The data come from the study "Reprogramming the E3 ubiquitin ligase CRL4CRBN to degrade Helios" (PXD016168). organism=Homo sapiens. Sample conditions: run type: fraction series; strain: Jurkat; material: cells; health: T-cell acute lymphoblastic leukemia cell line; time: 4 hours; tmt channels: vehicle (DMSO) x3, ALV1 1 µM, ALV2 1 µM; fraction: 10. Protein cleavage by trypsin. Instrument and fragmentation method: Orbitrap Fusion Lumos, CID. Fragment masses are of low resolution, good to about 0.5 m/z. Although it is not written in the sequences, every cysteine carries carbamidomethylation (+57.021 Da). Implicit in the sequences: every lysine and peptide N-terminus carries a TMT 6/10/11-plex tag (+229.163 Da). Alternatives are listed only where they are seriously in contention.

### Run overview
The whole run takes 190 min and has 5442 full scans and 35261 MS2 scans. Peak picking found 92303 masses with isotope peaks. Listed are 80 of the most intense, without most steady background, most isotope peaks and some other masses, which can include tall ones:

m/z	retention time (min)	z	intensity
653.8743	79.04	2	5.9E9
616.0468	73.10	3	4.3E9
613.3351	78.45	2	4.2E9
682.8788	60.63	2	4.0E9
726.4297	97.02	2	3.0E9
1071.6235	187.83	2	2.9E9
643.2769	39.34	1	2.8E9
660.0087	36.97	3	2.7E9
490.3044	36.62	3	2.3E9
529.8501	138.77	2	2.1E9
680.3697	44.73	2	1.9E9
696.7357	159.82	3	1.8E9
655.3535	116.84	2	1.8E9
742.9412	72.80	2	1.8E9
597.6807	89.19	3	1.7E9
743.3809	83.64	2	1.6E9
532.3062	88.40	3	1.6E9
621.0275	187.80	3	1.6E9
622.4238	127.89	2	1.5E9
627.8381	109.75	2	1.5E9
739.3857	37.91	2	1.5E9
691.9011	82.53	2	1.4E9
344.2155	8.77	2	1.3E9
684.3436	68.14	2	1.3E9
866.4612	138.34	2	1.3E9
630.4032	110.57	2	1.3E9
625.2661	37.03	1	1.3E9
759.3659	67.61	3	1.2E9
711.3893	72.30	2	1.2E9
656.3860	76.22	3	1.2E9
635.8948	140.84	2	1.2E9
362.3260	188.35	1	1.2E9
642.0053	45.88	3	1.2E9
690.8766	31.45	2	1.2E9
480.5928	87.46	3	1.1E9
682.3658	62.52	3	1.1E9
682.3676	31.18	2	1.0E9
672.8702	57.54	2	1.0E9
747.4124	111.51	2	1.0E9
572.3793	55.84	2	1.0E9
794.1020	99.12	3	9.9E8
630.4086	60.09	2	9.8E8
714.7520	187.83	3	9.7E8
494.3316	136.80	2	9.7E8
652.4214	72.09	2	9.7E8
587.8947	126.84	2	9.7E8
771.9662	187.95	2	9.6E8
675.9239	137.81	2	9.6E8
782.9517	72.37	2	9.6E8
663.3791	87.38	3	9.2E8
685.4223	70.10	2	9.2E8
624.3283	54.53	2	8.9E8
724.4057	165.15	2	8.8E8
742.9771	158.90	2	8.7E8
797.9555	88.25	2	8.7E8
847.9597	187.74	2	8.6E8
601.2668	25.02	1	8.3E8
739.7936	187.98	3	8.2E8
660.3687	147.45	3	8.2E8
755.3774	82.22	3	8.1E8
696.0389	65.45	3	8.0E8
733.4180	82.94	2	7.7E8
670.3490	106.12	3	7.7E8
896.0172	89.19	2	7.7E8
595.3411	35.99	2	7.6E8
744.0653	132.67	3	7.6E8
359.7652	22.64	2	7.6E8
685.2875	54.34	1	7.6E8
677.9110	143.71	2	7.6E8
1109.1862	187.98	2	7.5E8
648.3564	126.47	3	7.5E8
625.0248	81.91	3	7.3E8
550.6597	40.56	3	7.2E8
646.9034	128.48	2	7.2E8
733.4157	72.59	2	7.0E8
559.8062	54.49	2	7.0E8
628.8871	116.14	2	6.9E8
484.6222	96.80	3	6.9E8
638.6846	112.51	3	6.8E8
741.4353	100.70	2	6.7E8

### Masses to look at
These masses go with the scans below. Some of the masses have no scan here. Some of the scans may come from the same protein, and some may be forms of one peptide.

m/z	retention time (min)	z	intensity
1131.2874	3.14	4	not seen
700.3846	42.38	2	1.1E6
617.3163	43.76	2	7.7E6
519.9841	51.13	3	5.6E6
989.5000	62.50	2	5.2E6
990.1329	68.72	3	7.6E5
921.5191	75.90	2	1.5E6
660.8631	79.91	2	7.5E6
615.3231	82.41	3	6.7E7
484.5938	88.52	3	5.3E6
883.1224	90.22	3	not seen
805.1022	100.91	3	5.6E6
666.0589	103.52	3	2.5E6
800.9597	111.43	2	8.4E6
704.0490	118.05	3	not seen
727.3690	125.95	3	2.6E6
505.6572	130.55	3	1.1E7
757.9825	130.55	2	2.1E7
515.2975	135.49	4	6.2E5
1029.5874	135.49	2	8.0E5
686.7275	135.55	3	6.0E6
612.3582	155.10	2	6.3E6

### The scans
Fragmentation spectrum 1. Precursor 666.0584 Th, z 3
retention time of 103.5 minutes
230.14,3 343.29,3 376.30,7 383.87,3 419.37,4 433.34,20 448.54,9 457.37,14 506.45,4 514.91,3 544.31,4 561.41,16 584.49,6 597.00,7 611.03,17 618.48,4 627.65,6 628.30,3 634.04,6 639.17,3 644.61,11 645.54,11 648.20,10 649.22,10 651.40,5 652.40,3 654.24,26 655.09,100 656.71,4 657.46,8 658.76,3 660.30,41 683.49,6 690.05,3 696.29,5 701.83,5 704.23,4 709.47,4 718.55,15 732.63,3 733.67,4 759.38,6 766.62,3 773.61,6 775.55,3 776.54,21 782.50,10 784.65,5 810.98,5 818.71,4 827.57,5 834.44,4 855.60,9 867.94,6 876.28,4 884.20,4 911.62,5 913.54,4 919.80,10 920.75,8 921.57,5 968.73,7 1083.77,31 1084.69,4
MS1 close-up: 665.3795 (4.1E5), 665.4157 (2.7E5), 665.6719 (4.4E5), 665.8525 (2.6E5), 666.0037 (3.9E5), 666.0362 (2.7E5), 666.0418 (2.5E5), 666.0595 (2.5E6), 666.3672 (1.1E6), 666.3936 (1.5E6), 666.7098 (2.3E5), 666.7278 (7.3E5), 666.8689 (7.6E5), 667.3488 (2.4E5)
Best match: IQIVTALDHNTQGK
Assignment confidence: 0.99
From: Nuclear receptor subfamily 2 group C member 1 (NR2C1, P13056)
Assigned peaks: 343.29 b1; 376.30 y1; 433.34 y2; 457.37 y6(2+); 514.91 y7(2+); 561.41 y3; 584.49 b3; 611.03 b9(2+); 657.46 y10(2+); 660.30 prec-H2O(3+); 683.49 b4; 718.55 b11(2+); 766.62 b5-H2O; 776.54 y5; 782.50 b12(2+); 784.65 b5; 810.98 b13(2+); 855.60 b6; 913.54 y6; 968.73 b7; 1083.77 b8; 1084.69 b8 iso1

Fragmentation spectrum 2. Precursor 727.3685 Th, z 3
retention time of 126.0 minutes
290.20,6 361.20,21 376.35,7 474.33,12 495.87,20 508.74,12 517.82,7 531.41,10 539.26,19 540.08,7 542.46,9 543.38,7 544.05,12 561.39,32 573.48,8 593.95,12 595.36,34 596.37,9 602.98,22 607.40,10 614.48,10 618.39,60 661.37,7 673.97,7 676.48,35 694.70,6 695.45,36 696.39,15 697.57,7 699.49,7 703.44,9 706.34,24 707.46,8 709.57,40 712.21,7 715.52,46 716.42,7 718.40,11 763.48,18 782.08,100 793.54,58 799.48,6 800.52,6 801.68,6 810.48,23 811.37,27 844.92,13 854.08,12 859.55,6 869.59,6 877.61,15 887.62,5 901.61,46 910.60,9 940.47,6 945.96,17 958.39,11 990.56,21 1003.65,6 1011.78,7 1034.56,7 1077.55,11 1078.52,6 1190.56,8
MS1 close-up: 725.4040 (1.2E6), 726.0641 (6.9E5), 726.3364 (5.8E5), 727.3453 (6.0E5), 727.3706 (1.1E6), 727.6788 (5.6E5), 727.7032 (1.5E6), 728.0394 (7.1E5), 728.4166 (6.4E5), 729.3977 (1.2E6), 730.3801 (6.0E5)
Best match: M[Oxidation]MVGVNISDEQLGSIADR
Assignment confidence: 0.65
Runners-up: MM[Oxidation]VGVNISDEQLGSIADR (confidence 0.30)
From: Calcineurin B homologous protein 1 (CHP1, Q99653)
Assigned peaks under the best match: 290.20 y2; 361.20 y3; 474.33 y4; 495.87 b7(2+); 561.39 y5; 607.40 b3; 618.39 y6; 661.37 b10(2+); 709.57 y13(2+); 763.48 b5; 782.08 b12(2+); 810.48 b13(2+); 854.08 b14(2+); 859.55 y8; 877.61 b6; 901.61 b15-H2O(2+); 910.60 b15(2+); 945.96 b16(2+); 990.56 b7; 1003.65 b17(2+); 1077.55 b8; 1078.52 b8 iso1; 1190.56 y11

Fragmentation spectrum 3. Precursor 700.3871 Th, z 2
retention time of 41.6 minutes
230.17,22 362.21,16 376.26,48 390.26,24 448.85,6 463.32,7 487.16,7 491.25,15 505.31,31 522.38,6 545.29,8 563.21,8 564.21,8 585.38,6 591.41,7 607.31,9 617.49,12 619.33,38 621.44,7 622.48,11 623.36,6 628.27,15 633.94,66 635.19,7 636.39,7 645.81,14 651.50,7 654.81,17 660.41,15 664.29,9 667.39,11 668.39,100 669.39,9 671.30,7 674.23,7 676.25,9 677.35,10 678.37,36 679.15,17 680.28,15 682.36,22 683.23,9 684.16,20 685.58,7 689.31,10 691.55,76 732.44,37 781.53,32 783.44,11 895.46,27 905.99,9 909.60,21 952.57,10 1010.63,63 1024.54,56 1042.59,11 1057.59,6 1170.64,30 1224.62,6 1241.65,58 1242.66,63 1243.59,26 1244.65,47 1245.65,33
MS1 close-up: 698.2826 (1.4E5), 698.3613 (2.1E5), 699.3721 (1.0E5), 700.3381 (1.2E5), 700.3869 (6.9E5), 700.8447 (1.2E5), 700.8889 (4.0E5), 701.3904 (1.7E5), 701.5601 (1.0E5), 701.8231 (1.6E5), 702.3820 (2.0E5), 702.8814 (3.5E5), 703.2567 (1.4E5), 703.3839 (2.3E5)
Best match: CTQLYEK
Assignment confidence: 0.99
From: Histone-lysine N-methyltransferase 2B (KMT2B, Q9UMN6)
Assigned peaks: 362.21 a1; 376.26 y1; 390.26 b1; 463.32 a2; 491.25 b2; 505.31 y2; 591.41 a3; 619.33 b3; 651.50 y3-NH3; 668.39 y3; 669.39 y3 iso1; 691.55 prec-H2O(2+); 732.44 b4; 781.53 y4; 895.46 b5; 909.60 y5; 1010.63 y6; 1024.54 b6

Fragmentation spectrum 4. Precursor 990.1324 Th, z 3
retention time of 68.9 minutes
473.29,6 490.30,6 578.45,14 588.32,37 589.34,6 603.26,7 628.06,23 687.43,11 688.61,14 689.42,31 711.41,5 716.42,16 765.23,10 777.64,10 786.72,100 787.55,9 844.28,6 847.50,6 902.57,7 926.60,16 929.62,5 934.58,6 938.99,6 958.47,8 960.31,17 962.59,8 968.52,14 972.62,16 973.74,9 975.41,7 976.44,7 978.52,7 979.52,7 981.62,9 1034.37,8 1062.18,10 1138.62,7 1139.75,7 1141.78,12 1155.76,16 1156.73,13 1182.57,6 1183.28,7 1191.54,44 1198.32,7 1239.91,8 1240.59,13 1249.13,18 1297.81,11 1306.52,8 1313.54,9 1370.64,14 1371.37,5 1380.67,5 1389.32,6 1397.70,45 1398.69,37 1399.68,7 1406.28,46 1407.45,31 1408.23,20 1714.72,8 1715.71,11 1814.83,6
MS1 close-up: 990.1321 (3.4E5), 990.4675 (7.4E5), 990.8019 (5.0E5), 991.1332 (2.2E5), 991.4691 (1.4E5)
Best match: NEDVCSCSTDTSEVPRWPENK
Assignment confidence: 0.99
From: Nuclear pore complex protein Nup153 (NUP153, P49790)
Assigned peaks: 473.29 b2; 490.30 y2; 578.45 y7(2+); 588.32 b3; 589.34 b3 iso1; 628.06 y8(2+); 687.43 b4; 716.42 y4; 777.64 y11-H2O(2+); 786.72 y11(2+); 844.28 y12(2+); 847.50 b5; 902.57 y5; 934.58 b6; 1138.62 y7-NH3; 1141.78 y17(2+); 1155.76 y7; 1156.73 y7 iso1; 1191.54 y18(2+); 1313.54 y20(2+); 1380.67 b10-NH3; 1397.70 b10; 1398.69 b10 iso1; 1714.72 b13

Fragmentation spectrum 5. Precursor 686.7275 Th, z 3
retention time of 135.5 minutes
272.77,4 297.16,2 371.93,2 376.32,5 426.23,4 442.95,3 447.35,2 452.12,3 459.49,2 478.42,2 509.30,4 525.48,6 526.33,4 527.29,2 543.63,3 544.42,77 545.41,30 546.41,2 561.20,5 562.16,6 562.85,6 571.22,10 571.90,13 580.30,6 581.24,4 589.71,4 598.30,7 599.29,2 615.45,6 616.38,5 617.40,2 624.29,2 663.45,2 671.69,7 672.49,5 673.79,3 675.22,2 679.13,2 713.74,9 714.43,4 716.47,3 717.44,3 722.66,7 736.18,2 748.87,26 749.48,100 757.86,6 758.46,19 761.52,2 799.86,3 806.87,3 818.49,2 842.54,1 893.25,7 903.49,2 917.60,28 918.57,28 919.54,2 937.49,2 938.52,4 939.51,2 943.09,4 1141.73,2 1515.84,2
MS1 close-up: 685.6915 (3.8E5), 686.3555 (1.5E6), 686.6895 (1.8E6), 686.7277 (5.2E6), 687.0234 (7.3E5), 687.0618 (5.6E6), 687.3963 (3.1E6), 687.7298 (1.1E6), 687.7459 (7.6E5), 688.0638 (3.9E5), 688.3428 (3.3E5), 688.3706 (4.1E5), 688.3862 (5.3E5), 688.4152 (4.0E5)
Best match: LSSMLGVPAQETAPAK
Assignment confidence: 0.99
From: Thiamine-triphosphatase (THTPA, Q9BU02)
Assigned peaks: 272.77 y3(2+); 376.32 y1; 447.35 y2; 544.42 y3; 545.41 y3 iso1; 571.22 y9(2+); 615.45 y4; 713.74 b12-H2O(2+); 716.47 y5; 722.66 b12(2+); 748.87 b13-H2O(2+); 761.52 b5; 818.49 b6; 917.60 b7; 1141.73 y9

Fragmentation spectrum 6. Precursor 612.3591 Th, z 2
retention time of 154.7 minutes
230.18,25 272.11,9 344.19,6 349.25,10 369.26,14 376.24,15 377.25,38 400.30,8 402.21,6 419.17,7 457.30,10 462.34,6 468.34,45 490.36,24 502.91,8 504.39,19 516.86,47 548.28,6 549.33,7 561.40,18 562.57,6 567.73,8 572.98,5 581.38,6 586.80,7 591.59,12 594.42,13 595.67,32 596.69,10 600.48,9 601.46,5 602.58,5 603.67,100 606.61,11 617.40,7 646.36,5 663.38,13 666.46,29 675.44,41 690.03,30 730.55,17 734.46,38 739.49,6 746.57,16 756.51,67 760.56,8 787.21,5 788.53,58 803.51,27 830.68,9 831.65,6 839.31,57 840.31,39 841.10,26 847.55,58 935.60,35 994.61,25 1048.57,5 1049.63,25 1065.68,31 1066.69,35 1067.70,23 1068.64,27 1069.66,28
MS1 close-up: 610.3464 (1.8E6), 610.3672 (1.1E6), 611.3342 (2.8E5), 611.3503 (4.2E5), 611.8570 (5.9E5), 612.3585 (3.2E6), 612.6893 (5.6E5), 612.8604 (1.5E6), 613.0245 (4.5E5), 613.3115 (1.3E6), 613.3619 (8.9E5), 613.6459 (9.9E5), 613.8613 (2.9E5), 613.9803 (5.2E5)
Best match: FIANLFNR
Assignment confidence: 0.99
From: Plastin-2 (LCP1, P13796)
Assigned peaks: 272.11 y2-NH3; 349.25 a1; 377.25 b1; 419.17 y3-NH3; 462.34 a2; 490.36 b2; 549.33 y4; 561.40 b3; 562.57 b3 iso1; 603.67 prec-H2O(2+); 646.36 y5-NH3; 663.38 y5; 675.44 b4; 734.46 y6; 760.56 a5; 788.53 b5; 847.55 y7; 935.60 b6; 1049.63 b7

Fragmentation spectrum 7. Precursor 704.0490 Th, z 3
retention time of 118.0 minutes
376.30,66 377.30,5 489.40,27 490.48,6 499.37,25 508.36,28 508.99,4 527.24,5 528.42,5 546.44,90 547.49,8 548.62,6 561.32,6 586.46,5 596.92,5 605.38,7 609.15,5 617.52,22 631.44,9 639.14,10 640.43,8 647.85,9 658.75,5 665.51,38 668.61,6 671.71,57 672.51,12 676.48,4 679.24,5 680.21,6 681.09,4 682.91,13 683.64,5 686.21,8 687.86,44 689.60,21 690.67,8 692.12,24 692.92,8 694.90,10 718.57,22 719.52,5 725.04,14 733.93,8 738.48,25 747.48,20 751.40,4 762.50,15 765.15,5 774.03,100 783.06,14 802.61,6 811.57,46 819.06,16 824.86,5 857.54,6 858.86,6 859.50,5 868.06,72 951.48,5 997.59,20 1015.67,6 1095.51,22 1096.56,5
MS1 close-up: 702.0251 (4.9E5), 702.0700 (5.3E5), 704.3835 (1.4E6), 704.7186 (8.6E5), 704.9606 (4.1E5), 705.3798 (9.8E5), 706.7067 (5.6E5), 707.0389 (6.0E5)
Best match: NQSLGQS[Phospho]APSLTAGLK
Assignment confidence: 0.85
Runners-up: NQS[Phospho]LGQSAPSLTAGLK (confidence 0.10)
From: Microtubule-associated serine/threonine-protein kinase 2 (MAST2, Q6P0Q8)
Assigned peaks under the best match: 376.30 y1; 377.30 y1 iso1; 489.40 y2; 490.48 y2 iso1; 499.37 b8-H3PO4(2+) or y8-H2O(2+); 508.36 y8(2+); 546.44 y3; 547.49 y3 iso1; 596.92 b9(2+); 617.52 y4; 631.44 b10-H2O(2+); 640.43 b10(2+); 647.85 b11-H3PO4(2+); 671.71 prec-H3PO4(3+); 687.86 b11-H2O(2+); 718.57 y5; 719.52 y5 iso1; 733.93 b13-H3PO4(2+); 738.48 b12-H2O(2+); 747.48 b12(2+); 762.50 b14-H3PO4(2+); 774.03 b13-H2O(2+); 783.06 b13(2+); 811.57 b14(2+); 819.06 b15-H3PO4(2+); 857.54 b6; 868.06 b15(2+); 997.59 b8-H3PO4; 1015.67 y8; 1095.51 b8; 1096.56 b8 iso1

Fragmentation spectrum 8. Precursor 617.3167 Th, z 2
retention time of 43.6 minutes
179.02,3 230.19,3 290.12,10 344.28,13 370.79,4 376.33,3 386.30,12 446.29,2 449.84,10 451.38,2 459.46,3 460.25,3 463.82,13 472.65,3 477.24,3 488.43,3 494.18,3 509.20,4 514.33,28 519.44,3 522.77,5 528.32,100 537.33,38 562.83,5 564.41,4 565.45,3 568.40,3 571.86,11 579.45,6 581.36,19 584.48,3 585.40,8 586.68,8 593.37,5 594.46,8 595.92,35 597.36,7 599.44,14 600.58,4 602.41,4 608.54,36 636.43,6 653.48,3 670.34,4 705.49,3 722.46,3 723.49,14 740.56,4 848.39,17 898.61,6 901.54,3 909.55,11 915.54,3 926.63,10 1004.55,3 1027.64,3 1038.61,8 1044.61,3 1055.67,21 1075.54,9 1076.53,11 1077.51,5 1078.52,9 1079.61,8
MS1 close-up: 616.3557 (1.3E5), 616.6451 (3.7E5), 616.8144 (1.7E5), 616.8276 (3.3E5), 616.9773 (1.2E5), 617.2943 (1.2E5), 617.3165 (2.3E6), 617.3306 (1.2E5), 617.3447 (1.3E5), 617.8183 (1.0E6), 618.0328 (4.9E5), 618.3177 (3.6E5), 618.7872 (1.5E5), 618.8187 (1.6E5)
Best match: RPIGSWEC
Assignment confidence: 0.99
From: Nuclear pore complex protein Nup153 (NUP153, P49790)
Assigned peaks: 179.02 y1; 290.12 y2-H2O; 386.30 b1; 463.82 b6(2+); 477.24 y3-NH3; 494.18 y3; 528.32 b7(2+); 568.40 a3; 579.45 b3-NH3; 581.36 y4; 608.54 prec-H2O(2+); 636.43 b4-NH3; 653.48 b4; 722.46 b5-H2O; 723.49 b5-NH3; 740.56 b5; 848.39 y7; 898.61 a6; 909.55 b6-NH3; 926.63 b6; 1027.64 a7; 1038.61 b7-NH3; 1055.67 b7

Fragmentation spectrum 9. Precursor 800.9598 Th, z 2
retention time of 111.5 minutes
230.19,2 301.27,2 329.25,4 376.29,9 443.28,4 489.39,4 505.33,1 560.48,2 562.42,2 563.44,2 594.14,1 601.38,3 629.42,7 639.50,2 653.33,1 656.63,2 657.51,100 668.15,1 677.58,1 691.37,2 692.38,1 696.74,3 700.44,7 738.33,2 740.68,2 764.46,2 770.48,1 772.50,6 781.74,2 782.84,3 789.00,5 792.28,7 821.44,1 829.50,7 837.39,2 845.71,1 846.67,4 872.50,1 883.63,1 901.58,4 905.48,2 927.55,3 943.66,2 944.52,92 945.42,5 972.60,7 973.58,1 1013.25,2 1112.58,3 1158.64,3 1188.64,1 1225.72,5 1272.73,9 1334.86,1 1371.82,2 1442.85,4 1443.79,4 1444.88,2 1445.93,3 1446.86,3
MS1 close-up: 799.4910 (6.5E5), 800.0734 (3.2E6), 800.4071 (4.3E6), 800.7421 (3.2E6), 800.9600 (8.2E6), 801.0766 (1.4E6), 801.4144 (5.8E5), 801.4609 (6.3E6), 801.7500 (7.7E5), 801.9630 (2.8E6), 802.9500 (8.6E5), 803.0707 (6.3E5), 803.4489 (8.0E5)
Best match: VNWAEDPALK
Assignment confidence: 0.99
From: Centromere protein H (CENPH, Q9H3R5)
Assigned peaks: 301.27 a1; 329.25 b1; 376.29 y1; 443.28 b2; 489.39 y2; 560.48 y3; 601.38 a3; 629.42 b3; 657.51 y4; 700.44 b4; 772.50 y5; 829.50 b5; 901.58 y6; 927.55 b6-NH3; 944.52 b6; 945.42 b6 iso1; 972.60 y7; 973.58 y7 iso1; 1112.58 b8; 1158.64 y8; 1225.72 b9; 1272.73 y9

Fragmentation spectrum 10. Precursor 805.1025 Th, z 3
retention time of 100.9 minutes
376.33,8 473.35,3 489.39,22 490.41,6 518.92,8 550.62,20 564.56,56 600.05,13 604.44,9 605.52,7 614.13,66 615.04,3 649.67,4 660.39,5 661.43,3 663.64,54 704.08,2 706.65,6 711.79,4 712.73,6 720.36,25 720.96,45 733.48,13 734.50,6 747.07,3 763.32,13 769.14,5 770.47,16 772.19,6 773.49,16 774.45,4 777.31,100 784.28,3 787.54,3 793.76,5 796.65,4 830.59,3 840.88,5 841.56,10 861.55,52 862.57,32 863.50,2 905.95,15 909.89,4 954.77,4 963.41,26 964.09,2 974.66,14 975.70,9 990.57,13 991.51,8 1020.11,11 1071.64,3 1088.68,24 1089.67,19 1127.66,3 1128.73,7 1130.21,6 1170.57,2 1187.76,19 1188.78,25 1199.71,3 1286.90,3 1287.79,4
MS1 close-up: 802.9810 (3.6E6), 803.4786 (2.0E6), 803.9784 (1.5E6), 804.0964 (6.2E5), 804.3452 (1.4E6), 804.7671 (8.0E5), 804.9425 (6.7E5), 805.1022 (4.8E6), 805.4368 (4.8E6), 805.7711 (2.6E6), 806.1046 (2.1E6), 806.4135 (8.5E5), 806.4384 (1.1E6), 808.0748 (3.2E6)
Best match: NSASAIGCHVVNIGAEDLK
Assignment confidence: 0.99
From: Plastin-2 (LCP1, P13796)
Assigned peaks: 376.33 y1; 489.39 y2; 490.41 y2 iso1; 564.56 b9(2+); 604.44 y3; 614.13 b10(2+); 660.39 b5; 661.43 b5 iso1; 663.64 b11(2+); 720.36 b12(2+); 733.48 y4; 734.50 y4 iso1; 773.49 b6; 774.45 b6 iso1; 777.31 b13(2+); 787.54 y5-NH3; 830.59 b7; 861.55 y6; 862.57 y6 iso1; 905.95 b16(2+); 963.41 b17(2+); 974.66 y7; 975.70 y7 iso1; 990.57 b8; 991.51 b8 iso1; 1071.64 y8-NH3; 1088.68 y8; 1089.67 y8 iso1; 1127.66 b9; 1187.76 y9; 1286.90 y10

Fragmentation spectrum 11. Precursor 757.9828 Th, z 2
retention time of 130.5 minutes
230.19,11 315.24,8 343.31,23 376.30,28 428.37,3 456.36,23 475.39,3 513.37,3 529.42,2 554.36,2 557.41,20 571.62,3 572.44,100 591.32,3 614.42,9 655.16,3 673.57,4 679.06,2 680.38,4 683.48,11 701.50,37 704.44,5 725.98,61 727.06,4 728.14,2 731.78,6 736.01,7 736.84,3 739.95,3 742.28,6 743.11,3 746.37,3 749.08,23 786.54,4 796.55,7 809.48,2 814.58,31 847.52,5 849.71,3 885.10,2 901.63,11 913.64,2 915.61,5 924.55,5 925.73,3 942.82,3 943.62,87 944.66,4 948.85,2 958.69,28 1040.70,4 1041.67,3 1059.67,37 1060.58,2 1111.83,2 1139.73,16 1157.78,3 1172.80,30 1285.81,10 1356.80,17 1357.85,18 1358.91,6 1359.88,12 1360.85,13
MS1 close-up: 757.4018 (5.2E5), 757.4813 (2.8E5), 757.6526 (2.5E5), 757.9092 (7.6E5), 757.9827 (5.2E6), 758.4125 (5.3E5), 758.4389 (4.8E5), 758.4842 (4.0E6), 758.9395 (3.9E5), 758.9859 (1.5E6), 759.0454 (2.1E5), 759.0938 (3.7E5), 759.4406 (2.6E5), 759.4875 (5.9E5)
Best match: LLTGSLEPVK
Assignment confidence: 0.99
From: Transcription termination factor 3, mitochondrial (MTERF3, Q96E29)
Assigned peaks: 315.24 a1; 343.31 b1; 376.30 y1; 428.37 a2; 456.36 b2; 475.39 y2; 529.42 a3; 554.36 y3-H2O; 557.41 b3; 572.44 y3; 614.42 b4; 673.57 a5; 683.48 b5-H2O or y4-H2O; 701.50 y4 or b5; 749.08 prec-H2O(2+); 786.54 a6; 814.58 y5; 901.63 y6; 915.61 a7; 943.62 b7; 944.66 b7 iso1; 958.69 y7; 1040.70 b8; 1059.67 y8; 1060.58 y8 iso1; 1111.83 a9; 1139.73 b9; 1172.80 y9

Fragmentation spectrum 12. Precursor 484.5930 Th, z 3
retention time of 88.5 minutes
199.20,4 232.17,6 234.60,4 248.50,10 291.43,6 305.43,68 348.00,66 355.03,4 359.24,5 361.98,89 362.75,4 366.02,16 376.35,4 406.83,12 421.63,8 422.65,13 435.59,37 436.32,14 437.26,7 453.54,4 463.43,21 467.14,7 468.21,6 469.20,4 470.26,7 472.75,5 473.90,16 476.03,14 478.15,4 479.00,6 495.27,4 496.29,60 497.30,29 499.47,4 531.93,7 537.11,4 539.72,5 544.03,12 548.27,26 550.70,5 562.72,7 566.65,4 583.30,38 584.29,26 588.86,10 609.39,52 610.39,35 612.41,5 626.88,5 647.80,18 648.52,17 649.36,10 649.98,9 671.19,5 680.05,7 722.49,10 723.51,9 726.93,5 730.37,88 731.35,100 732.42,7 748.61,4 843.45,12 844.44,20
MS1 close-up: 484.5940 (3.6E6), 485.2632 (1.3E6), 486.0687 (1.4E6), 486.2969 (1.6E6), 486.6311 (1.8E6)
Best match: EHLIFFCTR
Assignment confidence: 0.99
From: Natural cytotoxicity triggering receptor 3 ligand 1 (NCR3LG1, Q68D85)
Assigned peaks: 305.43 b3(2+); 359.24 b1; 361.98 b4(2+); 366.02 y5(2+); 422.65 y6(2+); 435.59 b5(2+); 436.32 y3; 496.29 b2; 583.30 y4; 588.86 b7(2+); 609.39 b3; 722.49 b4; 730.37 y5; 843.45 y6

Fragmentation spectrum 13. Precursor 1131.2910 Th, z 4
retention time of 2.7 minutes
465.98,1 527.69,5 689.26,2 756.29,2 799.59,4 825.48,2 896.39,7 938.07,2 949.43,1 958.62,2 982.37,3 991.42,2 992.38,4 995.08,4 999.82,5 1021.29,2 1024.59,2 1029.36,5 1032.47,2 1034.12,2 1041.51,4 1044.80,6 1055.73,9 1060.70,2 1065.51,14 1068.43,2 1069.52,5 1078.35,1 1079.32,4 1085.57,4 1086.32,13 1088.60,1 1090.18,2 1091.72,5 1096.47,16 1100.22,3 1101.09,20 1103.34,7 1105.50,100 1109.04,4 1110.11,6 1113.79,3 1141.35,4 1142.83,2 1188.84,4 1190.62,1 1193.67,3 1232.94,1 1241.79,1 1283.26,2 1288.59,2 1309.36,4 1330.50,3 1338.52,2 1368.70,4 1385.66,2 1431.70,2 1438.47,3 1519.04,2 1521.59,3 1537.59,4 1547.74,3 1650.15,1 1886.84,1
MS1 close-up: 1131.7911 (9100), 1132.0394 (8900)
Best match: not identified

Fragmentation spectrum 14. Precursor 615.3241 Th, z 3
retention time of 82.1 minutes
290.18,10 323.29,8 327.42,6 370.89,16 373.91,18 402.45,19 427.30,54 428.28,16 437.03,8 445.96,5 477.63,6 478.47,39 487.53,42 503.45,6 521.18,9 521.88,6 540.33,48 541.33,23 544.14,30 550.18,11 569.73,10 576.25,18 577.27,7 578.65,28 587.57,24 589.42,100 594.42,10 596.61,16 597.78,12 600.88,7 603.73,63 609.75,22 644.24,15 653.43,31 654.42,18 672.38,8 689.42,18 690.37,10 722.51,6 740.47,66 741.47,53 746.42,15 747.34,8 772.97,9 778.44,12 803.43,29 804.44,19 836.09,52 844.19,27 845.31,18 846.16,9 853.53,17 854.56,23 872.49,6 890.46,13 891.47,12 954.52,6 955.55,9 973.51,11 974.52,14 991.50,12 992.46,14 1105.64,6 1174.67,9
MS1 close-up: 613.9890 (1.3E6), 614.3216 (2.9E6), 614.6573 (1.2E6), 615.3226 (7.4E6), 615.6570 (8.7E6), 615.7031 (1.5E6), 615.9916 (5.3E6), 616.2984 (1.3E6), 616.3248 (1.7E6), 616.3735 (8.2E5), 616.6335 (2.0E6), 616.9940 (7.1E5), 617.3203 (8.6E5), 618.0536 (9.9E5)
Best match: GECLGGSTLSLLHDR
Assignment confidence: 0.99
From: Gamma-tubulin complex component 2 (TUBGCP2, Q9BSJ2)
Assigned peaks: 290.18 y2; 327.42 y5(2+); 370.89 y6(2+); 427.30 y3; 428.28 y3 iso1; 445.96 b7(2+); 487.53 b8-H2O(2+); 540.33 y4; 541.33 y4 iso1; 550.18 y10(2+); 576.25 b3; 577.27 b3 iso1; 578.65 y11(2+); 587.57 b10-H2O(2+); 596.61 b10(2+); 653.43 y5; 672.38 b4-NH3; 689.42 b4; 690.37 b4 iso1; 722.51 y6-H2O; 740.47 y6; 746.42 b5; 747.34 b5 iso1; 803.43 b6; 804.44 b6 iso1; 853.53 y7; 872.49 b7-H2O; 890.46 b7; 954.52 y8; 973.51 b8-H2O; 991.50 b8

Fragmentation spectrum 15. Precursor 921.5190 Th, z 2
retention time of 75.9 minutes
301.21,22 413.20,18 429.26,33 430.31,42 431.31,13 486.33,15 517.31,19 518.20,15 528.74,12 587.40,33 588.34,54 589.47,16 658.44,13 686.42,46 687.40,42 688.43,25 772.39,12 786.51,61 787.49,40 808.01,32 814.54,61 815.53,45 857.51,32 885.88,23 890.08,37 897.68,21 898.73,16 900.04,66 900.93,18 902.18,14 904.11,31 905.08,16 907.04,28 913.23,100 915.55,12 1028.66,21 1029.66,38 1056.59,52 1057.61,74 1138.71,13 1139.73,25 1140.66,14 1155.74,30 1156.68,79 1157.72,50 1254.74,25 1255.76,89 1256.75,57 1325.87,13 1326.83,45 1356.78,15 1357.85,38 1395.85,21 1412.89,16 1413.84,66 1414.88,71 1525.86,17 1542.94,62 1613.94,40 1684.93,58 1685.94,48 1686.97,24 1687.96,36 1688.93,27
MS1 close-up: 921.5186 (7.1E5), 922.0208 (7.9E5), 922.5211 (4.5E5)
Best match: AQGTVQLEVVASPASR
Assignment confidence: 0.99
From: Natural cytotoxicity triggering receptor 3 ligand 1 (NCR3LG1, Q68D85)
Assigned peaks: 301.21 b1; 413.20 y4-NH3; 429.26 b2; 430.31 y4; 431.31 y4 iso1; 486.33 b3; 517.31 y5; 587.40 b4; 588.34 y6; 589.47 y6 iso1; 658.44 a5; 686.42 b5; 786.51 y8; 787.49 y8 iso1; 814.54 b6; 915.55 y9; 1028.66 y10; 1056.59 b8; 1138.71 b9-NH3 or y11-H2O; 1139.73 y11-NH3; 1140.66 y11-NH3 iso1; 1155.74 b9; 1156.68 y11; 1157.72 y11 iso1; 1254.74 b10; 1255.76 y12; 1256.75 y12 iso1; 1325.87 b11; 1356.78 y13; 1395.85 b12-NH3 or y14-H2O; 1412.89 b12; 1413.84 y14; 1414.88 y14 iso1

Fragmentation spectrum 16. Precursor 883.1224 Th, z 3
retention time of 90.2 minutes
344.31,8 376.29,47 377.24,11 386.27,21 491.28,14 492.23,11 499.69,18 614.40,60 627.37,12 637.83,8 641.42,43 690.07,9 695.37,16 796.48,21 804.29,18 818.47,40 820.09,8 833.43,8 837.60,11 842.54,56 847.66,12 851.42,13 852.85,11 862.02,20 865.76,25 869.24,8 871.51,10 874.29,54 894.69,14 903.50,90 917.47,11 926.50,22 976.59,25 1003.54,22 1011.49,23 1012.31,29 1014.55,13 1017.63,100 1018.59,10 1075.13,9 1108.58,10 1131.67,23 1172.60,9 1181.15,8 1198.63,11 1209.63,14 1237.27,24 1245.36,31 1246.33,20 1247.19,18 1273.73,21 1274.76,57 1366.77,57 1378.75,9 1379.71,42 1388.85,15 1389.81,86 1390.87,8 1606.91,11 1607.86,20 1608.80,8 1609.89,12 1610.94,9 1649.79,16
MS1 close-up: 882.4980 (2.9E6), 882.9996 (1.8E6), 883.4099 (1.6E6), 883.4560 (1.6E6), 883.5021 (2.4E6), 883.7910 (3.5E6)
Best match: GVLDLDRPGEPAGEESPGPLQER
Assignment confidence: 0.99
From: Histone-lysine N-methyltransferase 2B (KMT2B, Q9UMN6)
Assigned peaks: 386.27 b2; 614.40 b4; 641.42 b10(2+) or y18(3+); 690.07 b11(2+); 796.48 y7; 818.47 b14(2+); 842.54 b6; 894.69 y17-H2O(2+); 903.50 y17(2+); 917.47 b16-H2O(2+); 926.50 b16(2+); 1003.54 b18(2+); 1017.63 y19(2+); 1075.13 y20(2+); 1108.58 b20(2+); 1131.67 y21(2+); 1181.15 y22(2+); 1198.63 y11; 1237.27 b22(2+); 1366.77 y13; 1378.75 b11; 1649.79 y16

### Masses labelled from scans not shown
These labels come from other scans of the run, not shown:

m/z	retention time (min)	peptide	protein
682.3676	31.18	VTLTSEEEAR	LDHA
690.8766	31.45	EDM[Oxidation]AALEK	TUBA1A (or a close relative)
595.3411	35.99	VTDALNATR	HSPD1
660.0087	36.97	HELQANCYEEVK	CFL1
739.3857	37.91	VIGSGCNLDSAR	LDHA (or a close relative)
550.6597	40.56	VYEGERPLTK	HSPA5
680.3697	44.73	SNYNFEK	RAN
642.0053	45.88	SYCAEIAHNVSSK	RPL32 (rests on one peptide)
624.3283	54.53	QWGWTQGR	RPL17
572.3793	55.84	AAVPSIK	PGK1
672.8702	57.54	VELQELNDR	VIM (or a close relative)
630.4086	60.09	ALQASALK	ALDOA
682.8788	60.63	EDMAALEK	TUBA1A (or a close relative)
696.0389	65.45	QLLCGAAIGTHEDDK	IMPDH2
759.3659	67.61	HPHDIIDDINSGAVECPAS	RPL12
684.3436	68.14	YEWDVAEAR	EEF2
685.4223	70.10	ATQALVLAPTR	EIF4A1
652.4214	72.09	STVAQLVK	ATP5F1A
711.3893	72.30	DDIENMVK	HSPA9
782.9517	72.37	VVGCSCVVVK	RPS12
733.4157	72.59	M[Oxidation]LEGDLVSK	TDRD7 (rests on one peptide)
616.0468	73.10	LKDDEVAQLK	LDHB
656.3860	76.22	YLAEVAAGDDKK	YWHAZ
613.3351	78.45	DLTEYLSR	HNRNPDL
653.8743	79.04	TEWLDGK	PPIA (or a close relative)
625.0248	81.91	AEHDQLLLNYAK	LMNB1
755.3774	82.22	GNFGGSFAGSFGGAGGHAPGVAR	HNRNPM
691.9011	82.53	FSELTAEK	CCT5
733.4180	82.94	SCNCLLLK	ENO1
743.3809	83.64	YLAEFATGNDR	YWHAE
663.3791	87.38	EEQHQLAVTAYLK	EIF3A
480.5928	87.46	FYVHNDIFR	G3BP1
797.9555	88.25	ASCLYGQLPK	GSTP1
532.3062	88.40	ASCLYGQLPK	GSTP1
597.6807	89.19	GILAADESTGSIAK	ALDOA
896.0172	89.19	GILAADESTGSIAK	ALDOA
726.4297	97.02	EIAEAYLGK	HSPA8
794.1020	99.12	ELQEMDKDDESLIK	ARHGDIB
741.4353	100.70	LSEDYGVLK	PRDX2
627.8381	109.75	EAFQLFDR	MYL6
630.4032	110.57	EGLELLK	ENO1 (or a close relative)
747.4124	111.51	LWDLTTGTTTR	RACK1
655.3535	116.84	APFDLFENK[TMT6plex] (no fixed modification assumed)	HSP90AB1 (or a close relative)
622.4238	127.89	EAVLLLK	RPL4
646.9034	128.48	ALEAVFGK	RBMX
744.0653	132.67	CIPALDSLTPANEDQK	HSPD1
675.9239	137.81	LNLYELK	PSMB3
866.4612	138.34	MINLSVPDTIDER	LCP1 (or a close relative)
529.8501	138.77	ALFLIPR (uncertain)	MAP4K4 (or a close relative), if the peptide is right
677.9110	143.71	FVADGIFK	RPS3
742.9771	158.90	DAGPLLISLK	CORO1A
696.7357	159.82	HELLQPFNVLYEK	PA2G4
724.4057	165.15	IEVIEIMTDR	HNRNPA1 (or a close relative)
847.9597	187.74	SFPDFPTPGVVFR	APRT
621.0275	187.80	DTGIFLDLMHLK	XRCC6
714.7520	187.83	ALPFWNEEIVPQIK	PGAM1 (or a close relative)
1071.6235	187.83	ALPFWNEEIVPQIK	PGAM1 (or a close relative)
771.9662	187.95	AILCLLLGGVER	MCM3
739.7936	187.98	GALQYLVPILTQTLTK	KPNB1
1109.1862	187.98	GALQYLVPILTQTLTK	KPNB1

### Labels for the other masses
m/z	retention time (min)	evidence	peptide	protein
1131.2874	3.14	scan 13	not assigned	-
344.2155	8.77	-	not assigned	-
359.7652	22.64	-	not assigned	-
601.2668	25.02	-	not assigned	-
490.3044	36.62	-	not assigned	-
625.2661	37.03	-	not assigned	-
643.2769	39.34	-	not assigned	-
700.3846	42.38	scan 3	CTQLYEK	KMT2B
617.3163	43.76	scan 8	RPIGSWEC	NUP153
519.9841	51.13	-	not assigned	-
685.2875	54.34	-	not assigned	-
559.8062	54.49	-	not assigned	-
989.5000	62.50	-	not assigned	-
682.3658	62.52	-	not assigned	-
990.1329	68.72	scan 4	NEDVCSCSTDTSEVPRWPENK	NUP153
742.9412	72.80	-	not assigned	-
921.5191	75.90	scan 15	AQGTVQLEVVASPASR	NCR3LG1
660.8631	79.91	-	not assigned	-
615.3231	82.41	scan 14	GECLGGSTLSLLHDR	TUBGCP2
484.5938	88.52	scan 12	EHLIFFCTR	NCR3LG1
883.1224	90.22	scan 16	GVLDLDRPGEPAGEESPGPLQER	KMT2B
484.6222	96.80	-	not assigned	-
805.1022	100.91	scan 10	NSASAIGCHVVNIGAEDLK	LCP1
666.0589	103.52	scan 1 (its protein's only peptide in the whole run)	IQIVTALDHNTQGK	NR2C1 (rests on one peptide)
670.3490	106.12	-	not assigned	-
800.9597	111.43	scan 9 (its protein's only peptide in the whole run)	VNWAEDPALK	CENPH (rests on one peptide)
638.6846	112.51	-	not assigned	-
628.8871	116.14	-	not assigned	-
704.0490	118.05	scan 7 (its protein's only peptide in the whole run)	NQSLGQS[Phospho]APSLTAGLK (site uncertain)	MAST2 (rests on one peptide)
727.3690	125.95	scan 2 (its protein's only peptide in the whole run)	M[Oxidation]MVGVNISDEQLGSIADR (site uncertain)	CHP1 (rests on one peptide)
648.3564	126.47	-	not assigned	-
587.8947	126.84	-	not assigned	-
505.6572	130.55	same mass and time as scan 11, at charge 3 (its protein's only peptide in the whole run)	LLTGSLEPVK	MTERF3 (rests on one peptide)
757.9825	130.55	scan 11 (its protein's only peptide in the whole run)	LLTGSLEPVK	MTERF3 (rests on one peptide)
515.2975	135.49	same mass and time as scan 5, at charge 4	LSSMLGVPAQETAPAK	THTPA
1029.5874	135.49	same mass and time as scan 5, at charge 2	LSSMLGVPAQETAPAK	THTPA
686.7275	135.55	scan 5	LSSMLGVPAQETAPAK	THTPA
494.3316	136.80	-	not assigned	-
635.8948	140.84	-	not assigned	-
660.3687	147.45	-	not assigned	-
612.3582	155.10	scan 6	FIANLFNR	LCP1
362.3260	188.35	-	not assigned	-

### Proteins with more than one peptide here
- Scans 3 and 16: 2 peptides of Histone-lysine N-methyltransferase 2B (KMT2B, Q9UMN6). These scans cover residues 1328-1334 and 2333-2355 of its 2715 residues.
- Scans 4 and 8: 2 peptides of Nuclear pore complex protein Nup153 (NUP153, P49790). These scans cover residues 62-82 and 792-799 of its 1475 residues.
- Scans 6 and 10: 2 peptides of Plastin-2 (LCP1, P13796). These scans cover residues 199-217 and 366-373 of its 627 residues.
- Scans 12 and 15: 2 peptides of Natural cytotoxicity triggering receptor 3 ligand 1 (NCR3LG1, Q68D85). These scans cover residues 131-146 and 316-324 of its 454 residues.